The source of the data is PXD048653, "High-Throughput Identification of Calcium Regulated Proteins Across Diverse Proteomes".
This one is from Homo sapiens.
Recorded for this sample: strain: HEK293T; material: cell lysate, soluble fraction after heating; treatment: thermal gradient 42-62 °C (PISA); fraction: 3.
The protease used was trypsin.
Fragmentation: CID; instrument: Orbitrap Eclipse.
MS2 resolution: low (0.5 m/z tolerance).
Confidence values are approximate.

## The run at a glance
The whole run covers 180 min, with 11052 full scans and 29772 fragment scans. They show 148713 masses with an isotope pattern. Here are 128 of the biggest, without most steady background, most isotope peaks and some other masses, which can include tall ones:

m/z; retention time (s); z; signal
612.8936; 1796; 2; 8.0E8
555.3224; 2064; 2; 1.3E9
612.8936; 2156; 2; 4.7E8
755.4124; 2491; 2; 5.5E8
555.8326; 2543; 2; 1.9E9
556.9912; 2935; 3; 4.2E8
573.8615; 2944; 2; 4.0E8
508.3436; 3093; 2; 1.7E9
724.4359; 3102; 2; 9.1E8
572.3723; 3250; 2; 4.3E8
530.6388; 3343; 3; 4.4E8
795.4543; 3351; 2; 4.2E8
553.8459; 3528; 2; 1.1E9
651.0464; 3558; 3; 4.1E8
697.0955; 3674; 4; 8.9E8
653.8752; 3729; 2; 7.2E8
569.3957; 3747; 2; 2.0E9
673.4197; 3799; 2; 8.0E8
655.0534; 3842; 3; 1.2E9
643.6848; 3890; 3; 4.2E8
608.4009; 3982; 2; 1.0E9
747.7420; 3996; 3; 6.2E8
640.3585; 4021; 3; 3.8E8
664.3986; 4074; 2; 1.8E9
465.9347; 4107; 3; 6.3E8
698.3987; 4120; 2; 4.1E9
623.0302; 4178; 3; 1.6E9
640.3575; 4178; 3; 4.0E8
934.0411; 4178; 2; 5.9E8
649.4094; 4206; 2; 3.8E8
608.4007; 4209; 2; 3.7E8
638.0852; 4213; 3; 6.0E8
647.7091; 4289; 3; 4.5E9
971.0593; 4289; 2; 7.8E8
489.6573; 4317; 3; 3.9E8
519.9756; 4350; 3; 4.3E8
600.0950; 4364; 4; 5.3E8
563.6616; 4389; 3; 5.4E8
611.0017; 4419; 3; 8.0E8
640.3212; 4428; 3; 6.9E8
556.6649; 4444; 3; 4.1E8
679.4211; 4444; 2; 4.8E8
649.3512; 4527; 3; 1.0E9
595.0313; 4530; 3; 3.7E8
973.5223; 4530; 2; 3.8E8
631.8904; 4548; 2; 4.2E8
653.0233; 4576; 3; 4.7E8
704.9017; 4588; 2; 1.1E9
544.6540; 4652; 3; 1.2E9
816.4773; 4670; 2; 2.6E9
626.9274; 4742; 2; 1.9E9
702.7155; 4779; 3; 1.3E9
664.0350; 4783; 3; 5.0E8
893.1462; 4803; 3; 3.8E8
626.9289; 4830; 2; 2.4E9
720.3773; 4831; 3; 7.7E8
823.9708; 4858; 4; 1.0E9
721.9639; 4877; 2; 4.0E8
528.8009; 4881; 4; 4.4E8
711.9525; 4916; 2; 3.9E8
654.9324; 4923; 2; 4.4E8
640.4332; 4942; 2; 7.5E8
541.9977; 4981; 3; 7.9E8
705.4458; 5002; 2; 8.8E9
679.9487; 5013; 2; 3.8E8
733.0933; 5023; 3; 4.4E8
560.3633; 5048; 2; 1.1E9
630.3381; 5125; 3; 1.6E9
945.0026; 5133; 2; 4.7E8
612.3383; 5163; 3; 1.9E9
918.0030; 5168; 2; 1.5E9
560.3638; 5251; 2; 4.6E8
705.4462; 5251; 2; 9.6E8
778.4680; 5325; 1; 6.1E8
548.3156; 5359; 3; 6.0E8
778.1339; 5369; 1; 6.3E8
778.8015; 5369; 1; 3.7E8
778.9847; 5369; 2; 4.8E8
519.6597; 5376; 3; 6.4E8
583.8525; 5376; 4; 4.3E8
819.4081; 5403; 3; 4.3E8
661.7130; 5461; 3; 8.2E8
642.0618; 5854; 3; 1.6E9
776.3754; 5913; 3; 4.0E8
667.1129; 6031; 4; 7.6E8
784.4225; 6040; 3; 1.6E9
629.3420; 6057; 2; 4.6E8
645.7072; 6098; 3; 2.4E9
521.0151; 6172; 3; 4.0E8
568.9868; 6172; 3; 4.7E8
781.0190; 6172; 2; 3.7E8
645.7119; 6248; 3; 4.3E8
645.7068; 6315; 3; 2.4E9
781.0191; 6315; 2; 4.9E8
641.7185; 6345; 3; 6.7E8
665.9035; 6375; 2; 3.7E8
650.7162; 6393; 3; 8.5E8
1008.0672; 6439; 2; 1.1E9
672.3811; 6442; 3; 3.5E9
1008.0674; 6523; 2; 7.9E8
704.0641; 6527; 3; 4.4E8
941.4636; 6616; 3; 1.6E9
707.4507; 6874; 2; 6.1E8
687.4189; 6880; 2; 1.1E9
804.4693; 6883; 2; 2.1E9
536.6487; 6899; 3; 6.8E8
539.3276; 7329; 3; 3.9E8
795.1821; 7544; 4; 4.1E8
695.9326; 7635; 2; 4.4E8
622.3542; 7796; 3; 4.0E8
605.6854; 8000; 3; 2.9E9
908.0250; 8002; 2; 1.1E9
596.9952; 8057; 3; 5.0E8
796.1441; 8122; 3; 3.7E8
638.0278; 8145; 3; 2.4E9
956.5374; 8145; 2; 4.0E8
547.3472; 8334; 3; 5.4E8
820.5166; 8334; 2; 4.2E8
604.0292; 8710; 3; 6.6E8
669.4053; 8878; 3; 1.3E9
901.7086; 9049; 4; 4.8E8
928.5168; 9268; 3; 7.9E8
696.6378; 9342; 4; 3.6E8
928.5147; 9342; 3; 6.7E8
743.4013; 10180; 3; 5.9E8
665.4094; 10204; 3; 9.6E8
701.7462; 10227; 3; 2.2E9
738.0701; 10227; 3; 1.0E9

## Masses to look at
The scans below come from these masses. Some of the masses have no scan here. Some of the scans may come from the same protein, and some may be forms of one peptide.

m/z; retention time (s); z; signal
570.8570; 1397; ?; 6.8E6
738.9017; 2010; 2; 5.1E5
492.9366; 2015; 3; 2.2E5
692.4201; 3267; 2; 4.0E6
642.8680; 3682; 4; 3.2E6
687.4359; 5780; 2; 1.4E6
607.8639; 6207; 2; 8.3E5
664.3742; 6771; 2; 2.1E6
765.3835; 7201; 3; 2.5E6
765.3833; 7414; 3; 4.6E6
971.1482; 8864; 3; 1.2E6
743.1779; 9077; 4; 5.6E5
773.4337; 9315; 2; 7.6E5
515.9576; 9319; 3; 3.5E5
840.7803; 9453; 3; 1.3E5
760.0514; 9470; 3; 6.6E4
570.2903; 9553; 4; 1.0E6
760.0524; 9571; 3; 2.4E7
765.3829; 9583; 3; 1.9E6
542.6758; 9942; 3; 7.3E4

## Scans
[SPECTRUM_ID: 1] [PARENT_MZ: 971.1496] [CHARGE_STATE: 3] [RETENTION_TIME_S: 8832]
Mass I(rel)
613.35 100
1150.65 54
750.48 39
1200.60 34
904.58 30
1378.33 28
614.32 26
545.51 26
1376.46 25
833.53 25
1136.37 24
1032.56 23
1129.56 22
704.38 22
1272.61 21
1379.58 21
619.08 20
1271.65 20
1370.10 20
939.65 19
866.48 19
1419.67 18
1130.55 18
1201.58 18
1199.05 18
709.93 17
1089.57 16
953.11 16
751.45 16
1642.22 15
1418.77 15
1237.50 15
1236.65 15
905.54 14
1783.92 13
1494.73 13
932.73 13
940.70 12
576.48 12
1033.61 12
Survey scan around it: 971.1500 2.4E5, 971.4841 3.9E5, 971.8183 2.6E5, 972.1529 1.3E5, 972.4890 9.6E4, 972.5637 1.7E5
Marked peaks: 613.35 (y(5)) | 750.48 (y(6)) | 1129.56 (y(9)) | 1200.60 (y(10)) | 1271.65 (y(11)) | 1418.77 (y(12)) | 709.93 (y(12)(2+)) | 576.48 (b(3)) | 704.38 (b(5)) | 833.53 (b(6)) | 904.58 (b(7)) | 1032.56 (b(8)) | 1089.57 (b(9)) | 545.51 (b(9)(2+)) | 1236.65 (b(10)) | 619.08 (b(10)(2+)) | 1199.05 (b(21)(2+)) | 614.32 (y(5) 13C) | 751.45 (y(6) 13C) | 905.54 (b(7) 13C) | 1033.61 (b(8) 13C) | 1130.55 (y(9) 13C) | 1201.58 (y(10) 13C)
Best hit: (+304.21)-AAEGAEAQGFSGLFAAYTDHPPPFR, probability 99%
Source protein: Vacuolar protein sorting-associated protein 18 homolog (VPS18, Q9P253)

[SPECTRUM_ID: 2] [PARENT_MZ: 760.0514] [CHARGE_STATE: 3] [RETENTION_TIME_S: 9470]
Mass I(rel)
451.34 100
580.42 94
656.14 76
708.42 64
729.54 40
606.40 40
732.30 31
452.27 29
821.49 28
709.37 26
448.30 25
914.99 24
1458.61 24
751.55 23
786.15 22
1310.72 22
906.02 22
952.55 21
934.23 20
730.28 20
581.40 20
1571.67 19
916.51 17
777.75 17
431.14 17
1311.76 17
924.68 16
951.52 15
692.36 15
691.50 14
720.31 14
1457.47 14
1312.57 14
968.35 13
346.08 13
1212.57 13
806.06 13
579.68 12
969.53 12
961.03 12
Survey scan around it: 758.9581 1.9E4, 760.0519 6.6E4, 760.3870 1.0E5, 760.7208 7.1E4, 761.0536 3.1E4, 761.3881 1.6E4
Marked peaks: 451.34 (y(1)) | 580.42 (y(2)) | 708.42 (y(3)) | 821.49 (y(4)) | 730.28 (y(9)(2+)) | 448.30 (b(4)) | 606.40 (b(11)(2+)) | 656.14 (b(12)(2+)) | 729.54 (b(13)(2+)) | 786.15 (b(14)(2+)) | 431.14 (b(4)-17) | 720.31 (b(13)-18(2+)) | 951.52 (b(9) or y(5)-17) | 1310.72 (y(8)-17 or b(12)) | 452.27 (y(1) 13C) | 581.40 (y(2) 13C) | 709.37 (y(3) 13C)
Best hit: QAFTPSSTMMEVFLQEK(+304.21), probability 99%
Source protein: Ubiquitin-associated protein 2-like (UBAP2L, Q14157)

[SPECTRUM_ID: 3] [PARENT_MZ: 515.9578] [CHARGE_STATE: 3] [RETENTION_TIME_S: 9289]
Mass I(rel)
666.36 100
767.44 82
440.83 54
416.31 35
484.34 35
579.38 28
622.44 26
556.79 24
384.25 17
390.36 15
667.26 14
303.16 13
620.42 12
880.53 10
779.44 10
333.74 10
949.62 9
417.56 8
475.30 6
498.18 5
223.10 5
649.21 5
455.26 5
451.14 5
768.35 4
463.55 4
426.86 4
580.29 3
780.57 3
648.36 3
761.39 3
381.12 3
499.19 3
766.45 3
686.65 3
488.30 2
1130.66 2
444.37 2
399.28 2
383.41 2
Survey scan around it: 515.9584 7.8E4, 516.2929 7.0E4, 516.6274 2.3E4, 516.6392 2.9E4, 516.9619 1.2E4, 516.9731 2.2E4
Marked peaks: 303.16 (y(2)) | 416.31 (y(3)) | 579.38 (y(4)) | 666.36 (y(5)) | 333.74 (y(5)(2+)) | 779.44 (y(6)) | 620.42 (b(3)) | 767.44 (b(4)) | 384.25 (b(4)(2+)) | 880.53 (b(5)) | 440.83 (b(5)(2+)) | 484.34 (b(6)(2+)) | 1130.66 (b(7)) | 622.44 (b(8)(2+)) | 686.65 (b(9)(2+)) | 399.28 (y(3)-17) | 648.36 (y(5)-18) | 949.62 (b(6)-18) | 475.30 (b(6)-18(2+)) | 556.79 (b(7)-18(2+)) | 390.36 (a(1) or y(6)(2+)) | 580.29 (y(4) 13C) | 667.26 (y(5) 13C) | 768.35 (b(4) 13C) | 780.57 (y(6) 13C)
Best hit: (+304.21)-LSDFISYLQR, probability 99%
Source protein: Protein disulfide-isomerase A3 (PDIA3, P30101)

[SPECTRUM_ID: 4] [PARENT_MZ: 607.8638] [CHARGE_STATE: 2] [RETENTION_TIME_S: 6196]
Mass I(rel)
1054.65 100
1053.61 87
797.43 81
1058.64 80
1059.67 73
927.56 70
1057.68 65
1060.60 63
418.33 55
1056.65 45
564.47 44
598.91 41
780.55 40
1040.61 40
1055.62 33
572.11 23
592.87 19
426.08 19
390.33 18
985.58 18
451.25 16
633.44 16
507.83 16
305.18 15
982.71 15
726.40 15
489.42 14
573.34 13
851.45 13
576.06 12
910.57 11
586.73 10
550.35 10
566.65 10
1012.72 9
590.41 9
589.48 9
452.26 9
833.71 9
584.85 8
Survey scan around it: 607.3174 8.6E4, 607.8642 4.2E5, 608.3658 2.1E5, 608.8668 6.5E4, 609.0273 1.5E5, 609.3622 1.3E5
Marked peaks: 726.40 (y(6)) | 797.43 (y(7)) | 418.33 (b(1)) | 489.42 (b(2)) | 633.44 (b(4)) | 780.55 (b(5)) | 927.56 (b(6)) | 1040.61 (b(7)) | 390.33 (a(1)) | 598.91 (precursor-18(2+))
Best hit: (+304.21)-IASGFFLR, probability 99%
Source protein: Serine-protein kinase ATM (ATM, Q13315)

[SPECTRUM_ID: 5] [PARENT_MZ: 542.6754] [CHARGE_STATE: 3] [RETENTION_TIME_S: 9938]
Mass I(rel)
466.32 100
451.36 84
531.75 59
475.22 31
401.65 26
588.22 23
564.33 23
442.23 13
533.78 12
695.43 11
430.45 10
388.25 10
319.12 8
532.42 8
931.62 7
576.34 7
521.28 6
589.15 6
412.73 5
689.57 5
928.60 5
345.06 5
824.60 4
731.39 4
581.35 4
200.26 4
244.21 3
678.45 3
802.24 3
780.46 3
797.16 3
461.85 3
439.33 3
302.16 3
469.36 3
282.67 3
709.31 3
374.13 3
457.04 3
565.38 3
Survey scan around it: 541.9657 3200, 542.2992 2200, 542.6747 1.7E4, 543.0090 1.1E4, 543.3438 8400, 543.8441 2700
Marked peaks: 451.36 (y(1)) | 564.33 (y(2)) | 282.67 (y(2)(2+)) | 695.43 (y(3)) | 824.60 (y(4)) | 412.73 (y(4)(2+)) | 469.36 (y(5)(2+)) | 475.22 (b(2)) | 689.57 (b(4)) | 401.65 (b(5)(2+)) | 931.62 (b(6)) | 466.32 (b(6)(2+)) | 531.75 (b(7)(2+)) | 588.22 (b(8)(2+)) | 678.45 (y(3)-17) | 565.38 (y(2) 13C)
Best hit: (+304.21)-AVTILEMIK(+304.21), probability 99%
Source protein: Enhancer of polycomb homolog 1 (EPC1, Q9H2F5)

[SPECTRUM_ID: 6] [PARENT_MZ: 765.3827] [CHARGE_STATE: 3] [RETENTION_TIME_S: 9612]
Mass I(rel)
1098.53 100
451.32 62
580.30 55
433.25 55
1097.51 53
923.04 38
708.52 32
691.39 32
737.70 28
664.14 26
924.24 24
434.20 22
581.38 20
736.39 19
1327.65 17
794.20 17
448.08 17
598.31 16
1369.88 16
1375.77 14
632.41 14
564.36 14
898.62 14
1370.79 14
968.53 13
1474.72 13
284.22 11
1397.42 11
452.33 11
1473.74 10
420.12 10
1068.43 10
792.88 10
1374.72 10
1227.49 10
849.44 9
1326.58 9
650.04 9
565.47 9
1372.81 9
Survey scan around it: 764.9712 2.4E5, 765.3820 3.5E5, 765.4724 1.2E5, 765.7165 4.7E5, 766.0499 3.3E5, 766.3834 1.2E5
Relative to scan 2, the neutral mass is about 15.99 Da heavier. Recurring here: that scan's b(4), y(1), y(2) and y(3). Moved by the same mass, divided by the ion's charge: scan 2's b(14)(2+) to 794.20.
Marked peaks: 451.32 (y(1)) | 580.30 (y(2)) | 708.52 (y(3)) | 968.53 (y(5)) | 1327.65 (y(8)) | 1474.72 (y(9)) | 448.08 (b(4)) | 632.41 (b(6)) | 1098.53 (b(10)) | 1227.49 (b(11)) | 1326.58 (b(12)) | 1473.74 (b(13)) | 794.20 (b(14)(2+)) | 433.25 (y(1)-18) | 420.12 (a(4)) | 664.14 (b(12)(2+) or y(8)(2+)) | 691.39 (y(3)-17 or a(7)) | 737.70 (b(13)(2+) or y(9)(2+)) | 434.20 (y(1)-18 13C) | 452.33 (y(1) 13C) | 581.38 (y(2) 13C)
Best hit: QAFTPSSTM(+15.99)MEVFLQEK(+304.21), probability 65%; or QAFTPSSTMM(+15.99)EVFLQEK(+304.21), probability 30%
Source protein: Ubiquitin-associated protein 2-like (UBAP2L, Q14157)

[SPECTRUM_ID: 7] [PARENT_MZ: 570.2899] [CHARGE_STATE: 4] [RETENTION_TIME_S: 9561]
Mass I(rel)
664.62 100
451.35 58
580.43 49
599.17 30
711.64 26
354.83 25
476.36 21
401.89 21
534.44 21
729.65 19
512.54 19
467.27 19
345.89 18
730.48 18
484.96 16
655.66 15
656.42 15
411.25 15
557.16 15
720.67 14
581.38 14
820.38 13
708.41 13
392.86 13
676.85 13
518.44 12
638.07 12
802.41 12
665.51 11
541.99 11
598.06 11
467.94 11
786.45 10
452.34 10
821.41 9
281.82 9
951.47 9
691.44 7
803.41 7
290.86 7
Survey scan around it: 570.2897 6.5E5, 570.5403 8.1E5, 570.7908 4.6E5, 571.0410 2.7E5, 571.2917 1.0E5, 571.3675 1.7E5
The same neutral mass as scan 2, in a different charge state, but 2 min later. Shared peaks include that scan's y(1), y(2) and y(3).
Marked peaks: 451.35 (y(1)) | 580.43 (y(2)) | 290.86 (y(2)(2+)) | 708.41 (y(3)) | 354.83 (y(3)(2+)) | 484.96 (y(5)(2+)) | 534.44 (y(6)(2+)) | 599.17 (y(7)(2+)) | 664.62 (y(8)(2+)) | 820.38 (b(8)) | 951.47 (b(9)) | 476.36 (b(9)(2+)) | 541.99 (b(10)(2+)) | 802.41 (b(8)-18) | 401.89 (b(8)-18(2+)) | 467.27 (b(9)-18(2+)) | 729.65 (b(13)(2+) or y(9)(2+)) | 452.34 (y(1) 13C) | 581.38 (y(2) 13C) | 803.41 (b(8)-18 13C)
Best hit: QAFTPSSTMMEVFLQEK(+304.21), probability 99%
Source protein: Ubiquitin-associated protein 2-like (UBAP2L, Q14157)

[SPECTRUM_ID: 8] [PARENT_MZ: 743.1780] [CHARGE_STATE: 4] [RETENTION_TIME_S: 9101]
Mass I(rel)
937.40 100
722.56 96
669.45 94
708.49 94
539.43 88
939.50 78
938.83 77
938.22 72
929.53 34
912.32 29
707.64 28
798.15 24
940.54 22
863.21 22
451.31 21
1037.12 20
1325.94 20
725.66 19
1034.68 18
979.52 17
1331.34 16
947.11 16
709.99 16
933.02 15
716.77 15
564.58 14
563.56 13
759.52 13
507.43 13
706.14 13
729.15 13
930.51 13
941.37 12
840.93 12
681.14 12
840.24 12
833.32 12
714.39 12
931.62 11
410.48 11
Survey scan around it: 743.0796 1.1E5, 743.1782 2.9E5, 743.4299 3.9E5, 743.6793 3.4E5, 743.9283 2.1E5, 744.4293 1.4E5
Marked peaks: 833.32 (y(4)) | 1034.68 (y(6)) | 979.52 (y(14)(2+)) | 840.24 (y(16)(3+)) | 507.43 (b(3)(2+)) | 681.14 (b(6)(2+)) | 716.77 (b(7)(2+)) | 798.15 (b(8)(2+)) | 912.32 (b(10)(2+)) | 929.53 (y(5)-18) | 930.51 (y(5)-18 13C)
Best hit: (+304.21)-FK(+304.21)EISFAYEVLSNPEK(+304.21)R, probability 99%
Source protein: DnaJ homolog subfamily A member 2 (DNAJA2, O60884)

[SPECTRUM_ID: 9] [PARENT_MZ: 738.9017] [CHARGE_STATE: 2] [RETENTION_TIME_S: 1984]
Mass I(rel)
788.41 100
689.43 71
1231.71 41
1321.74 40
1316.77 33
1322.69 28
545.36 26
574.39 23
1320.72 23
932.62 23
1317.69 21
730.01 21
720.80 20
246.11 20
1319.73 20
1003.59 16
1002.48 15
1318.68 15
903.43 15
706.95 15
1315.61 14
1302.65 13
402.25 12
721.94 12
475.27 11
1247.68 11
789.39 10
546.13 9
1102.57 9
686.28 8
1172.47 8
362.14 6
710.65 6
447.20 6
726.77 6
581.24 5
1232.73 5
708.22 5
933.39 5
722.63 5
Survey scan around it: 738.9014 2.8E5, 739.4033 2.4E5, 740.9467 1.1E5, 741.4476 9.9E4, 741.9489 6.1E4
Marked peaks: 246.11 (y(2)) | 545.36 (y(5)) | 788.41 (y(8)) | 903.43 (y(9)) | 1002.48 (y(10)) | 362.14 (b(1)) | 475.27 (b(2)) | 574.39 (b(3)) | 689.43 (b(4)) | 932.62 (b(7)) | 1003.59 (b(8)) | 1102.57 (b(9)) | 1231.71 (b(10)) | 1302.65 (b(11)) | 447.20 (a(2)) | 730.01 (precursor-18(2+)) | 789.39 (y(8) 13C) | 1232.73 (b(10) 13C)
Best hit: (+304.21)-GLVDGGEAVEAR, probability 99%
Source protein: Cingulin (CGN, Q9P2M7)

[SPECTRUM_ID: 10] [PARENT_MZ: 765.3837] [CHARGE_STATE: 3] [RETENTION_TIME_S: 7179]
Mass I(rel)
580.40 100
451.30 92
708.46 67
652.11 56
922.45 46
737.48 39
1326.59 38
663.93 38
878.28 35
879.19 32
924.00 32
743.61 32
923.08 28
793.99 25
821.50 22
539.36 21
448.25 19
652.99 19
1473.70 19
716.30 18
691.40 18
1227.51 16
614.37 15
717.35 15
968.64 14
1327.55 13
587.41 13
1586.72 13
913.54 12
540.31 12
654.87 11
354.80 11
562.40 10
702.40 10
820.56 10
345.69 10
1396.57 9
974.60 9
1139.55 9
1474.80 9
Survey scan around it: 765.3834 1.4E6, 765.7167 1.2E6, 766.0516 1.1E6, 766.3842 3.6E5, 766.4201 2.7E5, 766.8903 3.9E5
Compared with scan 2, this peptide measures about 16.00 Da heavier. Recurring here: scan 2's b(4), y(1), y(2), y(3) and y(4). Moved by the same mass, divided by the ion's charge: that scan's b(12)(2+) to 663.93, b(13)(2+) to 737.48, b(14)(2+) to 793.99.
Marked peaks: 451.30 (y(1)) | 580.40 (y(2)) | 708.46 (y(3)) | 354.80 (y(3)(2+)) | 821.50 (y(4)) | 968.64 (y(5)) | 924.00 (y(13)(2+)) | 974.60 (y(14)(2+)) | 448.25 (b(4)) | 1227.51 (b(11)) | 1326.59 (b(12)) | 663.93 (b(12)(2+)) | 1473.70 (b(13)) | 737.48 (b(13)(2+)) | 1586.72 (b(14)) | 793.99 (b(14)(2+)) | 922.45 (b(16)(2+)) | 562.40 (y(2)-18) | 702.40 (b(7)-17) | 654.87 (b(12)-18(2+)) | 913.54 (b(16)-18(2+)) | 614.37 (b(11)(2+) or b(6)-18) | 691.40 (y(3)-17 or a(7)) | 1327.55 (b(12) 13C)
Best hit: QAFTPSSTMM(+15.99)EVFLQEK(+304.21), probability 65%; or QAFTPSSTM(+15.99)MEVFLQEK(+304.21), probability 30%
Source protein: Ubiquitin-associated protein 2-like (UBAP2L, Q14157)

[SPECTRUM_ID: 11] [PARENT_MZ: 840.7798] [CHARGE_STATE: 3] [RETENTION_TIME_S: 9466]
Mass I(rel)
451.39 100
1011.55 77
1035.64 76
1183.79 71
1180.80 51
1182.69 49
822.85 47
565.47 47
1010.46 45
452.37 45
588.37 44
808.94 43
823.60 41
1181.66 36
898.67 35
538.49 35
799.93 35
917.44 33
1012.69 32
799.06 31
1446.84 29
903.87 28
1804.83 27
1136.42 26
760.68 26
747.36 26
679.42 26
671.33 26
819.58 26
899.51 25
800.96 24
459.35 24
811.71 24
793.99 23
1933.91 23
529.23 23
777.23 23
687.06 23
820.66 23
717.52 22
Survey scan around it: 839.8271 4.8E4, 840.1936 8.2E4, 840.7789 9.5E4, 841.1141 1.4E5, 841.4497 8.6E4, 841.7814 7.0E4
Marked peaks: 451.39 (y(1)) | 588.37 (y(2)) | 717.52 (y(3)) | 917.44 (y(5)) | 459.35 (y(5)(2+)) | 538.49 (y(7)(2+)) | 811.71 (y(11)(2+)) | 565.47 (b(2)) | 898.67 (b(5)) | 1011.55 (b(6)) | 899.51 (b(5) 13C) | 1012.69 (b(6) 13C)
Best hit: (+304.21)-FLLGYLSW(+31.99)EGTAEEHK(+304.21), probability 85%
Source protein: TBC1 domain family member 17 (TBC1D17, Q9HA65)

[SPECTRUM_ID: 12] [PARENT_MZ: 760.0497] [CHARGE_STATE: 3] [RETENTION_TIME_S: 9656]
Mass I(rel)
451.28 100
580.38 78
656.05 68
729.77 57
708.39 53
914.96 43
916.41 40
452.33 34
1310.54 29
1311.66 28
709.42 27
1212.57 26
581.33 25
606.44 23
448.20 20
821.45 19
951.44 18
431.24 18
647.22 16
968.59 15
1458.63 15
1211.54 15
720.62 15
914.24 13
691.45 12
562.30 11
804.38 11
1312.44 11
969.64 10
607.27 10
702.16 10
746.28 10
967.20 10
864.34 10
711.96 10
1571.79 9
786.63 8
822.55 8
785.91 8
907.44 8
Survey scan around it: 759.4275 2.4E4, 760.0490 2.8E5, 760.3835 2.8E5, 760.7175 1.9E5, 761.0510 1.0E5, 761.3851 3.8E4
The same neutral mass as scan 7, in a different charge state, but 2 min later. Recurring here: that scan's b(9), y(1), y(2) and y(3).
Marked peaks: 451.28 (y(1)) | 580.38 (y(2)) | 708.39 (y(3)) | 821.45 (y(4)) | 968.59 (y(5)) | 1458.63 (y(9)) | 916.41 (y(13)(2+)) | 448.20 (b(4)) | 951.44 (b(9)) | 1211.54 (b(11)) | 606.44 (b(11)(2+)) | 1310.54 (b(12)) | 656.05 (b(12)(2+)) | 785.91 (b(14)(2+)) | 914.24 (b(16)(2+)) | 562.30 (y(2)-18) | 804.38 (y(4)-17) | 431.24 (b(4)-17) | 647.22 (b(12)-18(2+) or b(12)-17(2+)) | 729.77 (y(9)(2+) or b(13)(2+)) | 452.33 (y(1) 13C) | 581.33 (y(2) 13C) | 709.42 (y(3) 13C) | 822.55 (y(4) 13C) | 969.64 (y(5) 13C) | 1311.66 (b(12) 13C)
Best hit: QAFTPSSTMMEVFLQEK(+304.21), probability 99%
Source protein: Ubiquitin-associated protein 2-like (UBAP2L, Q14157)

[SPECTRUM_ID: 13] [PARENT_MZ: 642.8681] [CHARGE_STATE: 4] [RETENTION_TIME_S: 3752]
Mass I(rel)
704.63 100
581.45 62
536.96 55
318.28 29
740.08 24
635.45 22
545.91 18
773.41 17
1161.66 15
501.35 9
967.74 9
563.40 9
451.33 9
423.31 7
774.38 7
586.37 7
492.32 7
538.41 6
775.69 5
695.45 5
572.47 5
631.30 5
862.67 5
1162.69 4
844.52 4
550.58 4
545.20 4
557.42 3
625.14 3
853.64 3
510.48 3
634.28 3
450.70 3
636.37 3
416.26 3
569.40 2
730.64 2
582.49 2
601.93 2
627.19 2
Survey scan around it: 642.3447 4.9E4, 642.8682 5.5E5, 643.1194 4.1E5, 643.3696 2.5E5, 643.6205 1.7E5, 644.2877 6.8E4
Marked peaks: 451.33 (y(1)) | 538.41 (y(2)) | 635.45 (y(3)) | 318.28 (y(3)(2+)) | 423.31 (y(5)(2+)) | 704.63 (y(11)(2+)) | 740.08 (y(12)(2+)) | 545.91 (b(9)(2+)) | 1161.66 (b(10)) | 581.45 (b(10)(2+)) | 862.67 (b(16)(2+)) | 967.74 (b(18)(2+)) | 695.45 (y(11)-18(2+)) | 572.47 (b(10)-18(2+)) | 853.64 (b(16)-18(2+)) | 636.37 (y(3) 13C) | 1162.69 (b(10) 13C)
Best hit: (+304.21)-SPAVATSTAAPPPPSSPLPSK(+304.21), probability 90%
Source protein: Ubiquitin-associated protein 2-like (UBAP2L, Q14157)

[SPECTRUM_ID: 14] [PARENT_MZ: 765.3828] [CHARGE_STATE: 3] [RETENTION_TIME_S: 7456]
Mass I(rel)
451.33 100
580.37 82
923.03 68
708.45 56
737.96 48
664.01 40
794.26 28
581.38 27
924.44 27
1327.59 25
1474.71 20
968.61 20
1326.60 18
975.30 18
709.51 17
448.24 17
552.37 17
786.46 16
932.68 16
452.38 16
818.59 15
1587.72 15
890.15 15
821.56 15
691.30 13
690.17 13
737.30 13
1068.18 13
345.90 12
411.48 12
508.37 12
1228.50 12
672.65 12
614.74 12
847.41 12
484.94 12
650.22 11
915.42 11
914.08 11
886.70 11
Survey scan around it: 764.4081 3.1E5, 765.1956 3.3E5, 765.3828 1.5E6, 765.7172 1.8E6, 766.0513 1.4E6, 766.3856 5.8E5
Compared with scan 2, this peptide measures about 15.99 Da heavier. Shared peaks include scan 2's b(4), y(1), y(2), y(3) and y(4). Moved by the same mass, divided by the ion's charge: that scan's b(11)(2+) to 614.74, b(12)(2+) to 664.01, b(13)(2+) to 737.30, b(14)(2+) to 794.26, y(9)(2+) to 737.96.
Marked peaks: 451.33 (y(1)) | 580.37 (y(2)) | 708.45 (y(3)) | 821.56 (y(4)) | 411.48 (y(4)(2+)) | 968.61 (y(5)) | 484.94 (y(5)(2+)) | 672.65 (y(8)(2+)) | 1474.71 (y(9)) | 737.96 (y(9)(2+)) | 924.44 (y(13)(2+)) | 448.24 (b(4)) | 614.74 (b(11)(2+)) | 1326.60 (b(12)) | 664.01 (b(12)(2+)) | 737.30 (b(13)(2+)) | 794.26 (b(14)(2+)) | 452.38 (y(1) 13C) | 581.38 (y(2) 13C) | 709.51 (y(3) 13C)
Best hit: QAFTPSSTMM(+15.99)EVFLQEK(+304.21), probability 85%; or QAFTPSSTM(+15.99)MEVFLQEK(+304.21), probability 10%
Source protein: Ubiquitin-associated protein 2-like (UBAP2L, Q14157)

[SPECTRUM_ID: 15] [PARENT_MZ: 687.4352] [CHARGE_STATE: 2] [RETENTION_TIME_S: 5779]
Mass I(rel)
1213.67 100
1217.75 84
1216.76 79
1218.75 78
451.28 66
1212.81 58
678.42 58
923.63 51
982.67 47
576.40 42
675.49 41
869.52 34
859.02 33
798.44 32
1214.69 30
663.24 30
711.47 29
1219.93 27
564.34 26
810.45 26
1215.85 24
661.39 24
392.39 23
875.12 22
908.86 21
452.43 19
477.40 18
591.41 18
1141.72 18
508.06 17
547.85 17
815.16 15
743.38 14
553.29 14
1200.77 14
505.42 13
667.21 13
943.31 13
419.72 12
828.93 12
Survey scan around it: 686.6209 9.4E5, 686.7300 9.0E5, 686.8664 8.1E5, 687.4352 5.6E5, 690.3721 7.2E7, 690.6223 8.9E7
Marked peaks: 451.28 (y(1)) | 564.34 (y(2)) | 711.47 (y(3)) | 798.44 (y(4)) | 869.52 (y(5)) | 982.67 (y(6)) | 392.39 (b(1)) | 505.42 (b(2)) | 576.40 (b(3)) | 663.24 (b(4)) | 810.45 (b(5)) | 923.63 (b(6)) | 477.40 (a(2)) | 678.42 (precursor-18(2+)) | 452.43 (y(1) 13C)
Best hit: (+304.21)-SLASFIK(+304.21), probability 60%; or (+304.21)-SLASFLK(+304.21), probability 40%
Source protein: Serine-protein kinase ATM (ATM, Q13315) (or a close relative)

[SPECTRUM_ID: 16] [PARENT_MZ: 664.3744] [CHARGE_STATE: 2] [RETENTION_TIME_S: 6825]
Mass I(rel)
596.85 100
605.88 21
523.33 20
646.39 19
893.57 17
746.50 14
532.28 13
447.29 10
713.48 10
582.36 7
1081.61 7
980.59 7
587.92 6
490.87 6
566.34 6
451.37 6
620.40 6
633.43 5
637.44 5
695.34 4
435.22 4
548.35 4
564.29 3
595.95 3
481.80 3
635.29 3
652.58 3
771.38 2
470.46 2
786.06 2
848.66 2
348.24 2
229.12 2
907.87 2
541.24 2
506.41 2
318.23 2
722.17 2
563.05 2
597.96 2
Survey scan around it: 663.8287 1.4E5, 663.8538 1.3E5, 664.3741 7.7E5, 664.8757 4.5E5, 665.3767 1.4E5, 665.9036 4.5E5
Marked peaks: 348.24 (y(3)) | 435.22 (y(4)) | 582.36 (y(5)) | 695.34 (y(6)) | 633.43 (b(3)) | 746.50 (b(4)) | 893.57 (b(5)) | 980.59 (b(6)) | 1081.61 (b(7)) | 229.12 (y(2)-18) | 564.29 (y(5)-18)
Best hit: (+304.21)-QSILFSTEV, probability 99%
Source protein: Breakpoint cluster region protein (BCR, P11274)

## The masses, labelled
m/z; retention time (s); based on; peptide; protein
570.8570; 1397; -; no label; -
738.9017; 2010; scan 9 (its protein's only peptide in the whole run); (+304.21)-GLVDGGEAVEAR; CGN (rests on one peptide)
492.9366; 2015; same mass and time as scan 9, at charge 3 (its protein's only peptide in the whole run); (+304.21)-GLVDGGEAVEAR; CGN (rests on one peptide)
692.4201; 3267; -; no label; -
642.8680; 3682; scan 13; (+304.21)-SPAVATSTAAPPPPSSPLPSK(+304.21); UBAP2L
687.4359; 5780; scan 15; (+304.21)-SLASFIK(+304.21) (I or L uncertain); ATM (or a close relative)
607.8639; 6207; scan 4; (+304.21)-IASGFFLR; ATM
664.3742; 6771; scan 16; (+304.21)-QSILFSTEV; BCR
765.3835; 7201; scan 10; QAFTPSSTMM(+15.99)EVFLQEK(+304.21) (site uncertain); UBAP2L
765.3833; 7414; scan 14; QAFTPSSTMM(+15.99)EVFLQEK(+304.21) (site uncertain); UBAP2L
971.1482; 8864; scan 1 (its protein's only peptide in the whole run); (+304.21)-AAEGAEAQGFSGLFAAYTDHPPPFR; VPS18 (rests on one peptide)
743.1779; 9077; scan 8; (+304.21)-FK(+304.21)EISFAYEVLSNPEK(+304.21)R; DNAJA2
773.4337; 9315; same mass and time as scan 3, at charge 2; (+304.21)-LSDFISYLQR; PDIA3
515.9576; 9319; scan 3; (+304.21)-LSDFISYLQR; PDIA3
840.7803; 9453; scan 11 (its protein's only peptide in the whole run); (+304.21)-FLLGYLSW(+31.99)EGTAEEHK(+304.21); TBC1D17 (rests on one peptide)
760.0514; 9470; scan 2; QAFTPSSTMMEVFLQEK(+304.21); UBAP2L
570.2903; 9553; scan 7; QAFTPSSTMMEVFLQEK(+304.21); UBAP2L
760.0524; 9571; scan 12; QAFTPSSTMMEVFLQEK(+304.21); UBAP2L
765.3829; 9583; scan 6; QAFTPSSTM(+15.99)MEVFLQEK(+304.21) (site uncertain); UBAP2L
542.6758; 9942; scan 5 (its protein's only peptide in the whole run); (+304.21)-AVTILEMIK(+304.21); EPC1 (rests on one peptide)

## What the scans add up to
- Scans 2, 6, 7, 10, 12, 13 and 14: 2 peptides of Ubiquitin-associated protein 2-like (UBAP2L, Q14157). These scans cover residues 422-459 of its 1087 residues.
- Scans 4 and 15: 2 peptides of Serine-protein kinase ATM (ATM, Q13315). These scans cover residues 798-805 and 821-827 of its 3056 residues. 1 of the peptides could also come from a close relative.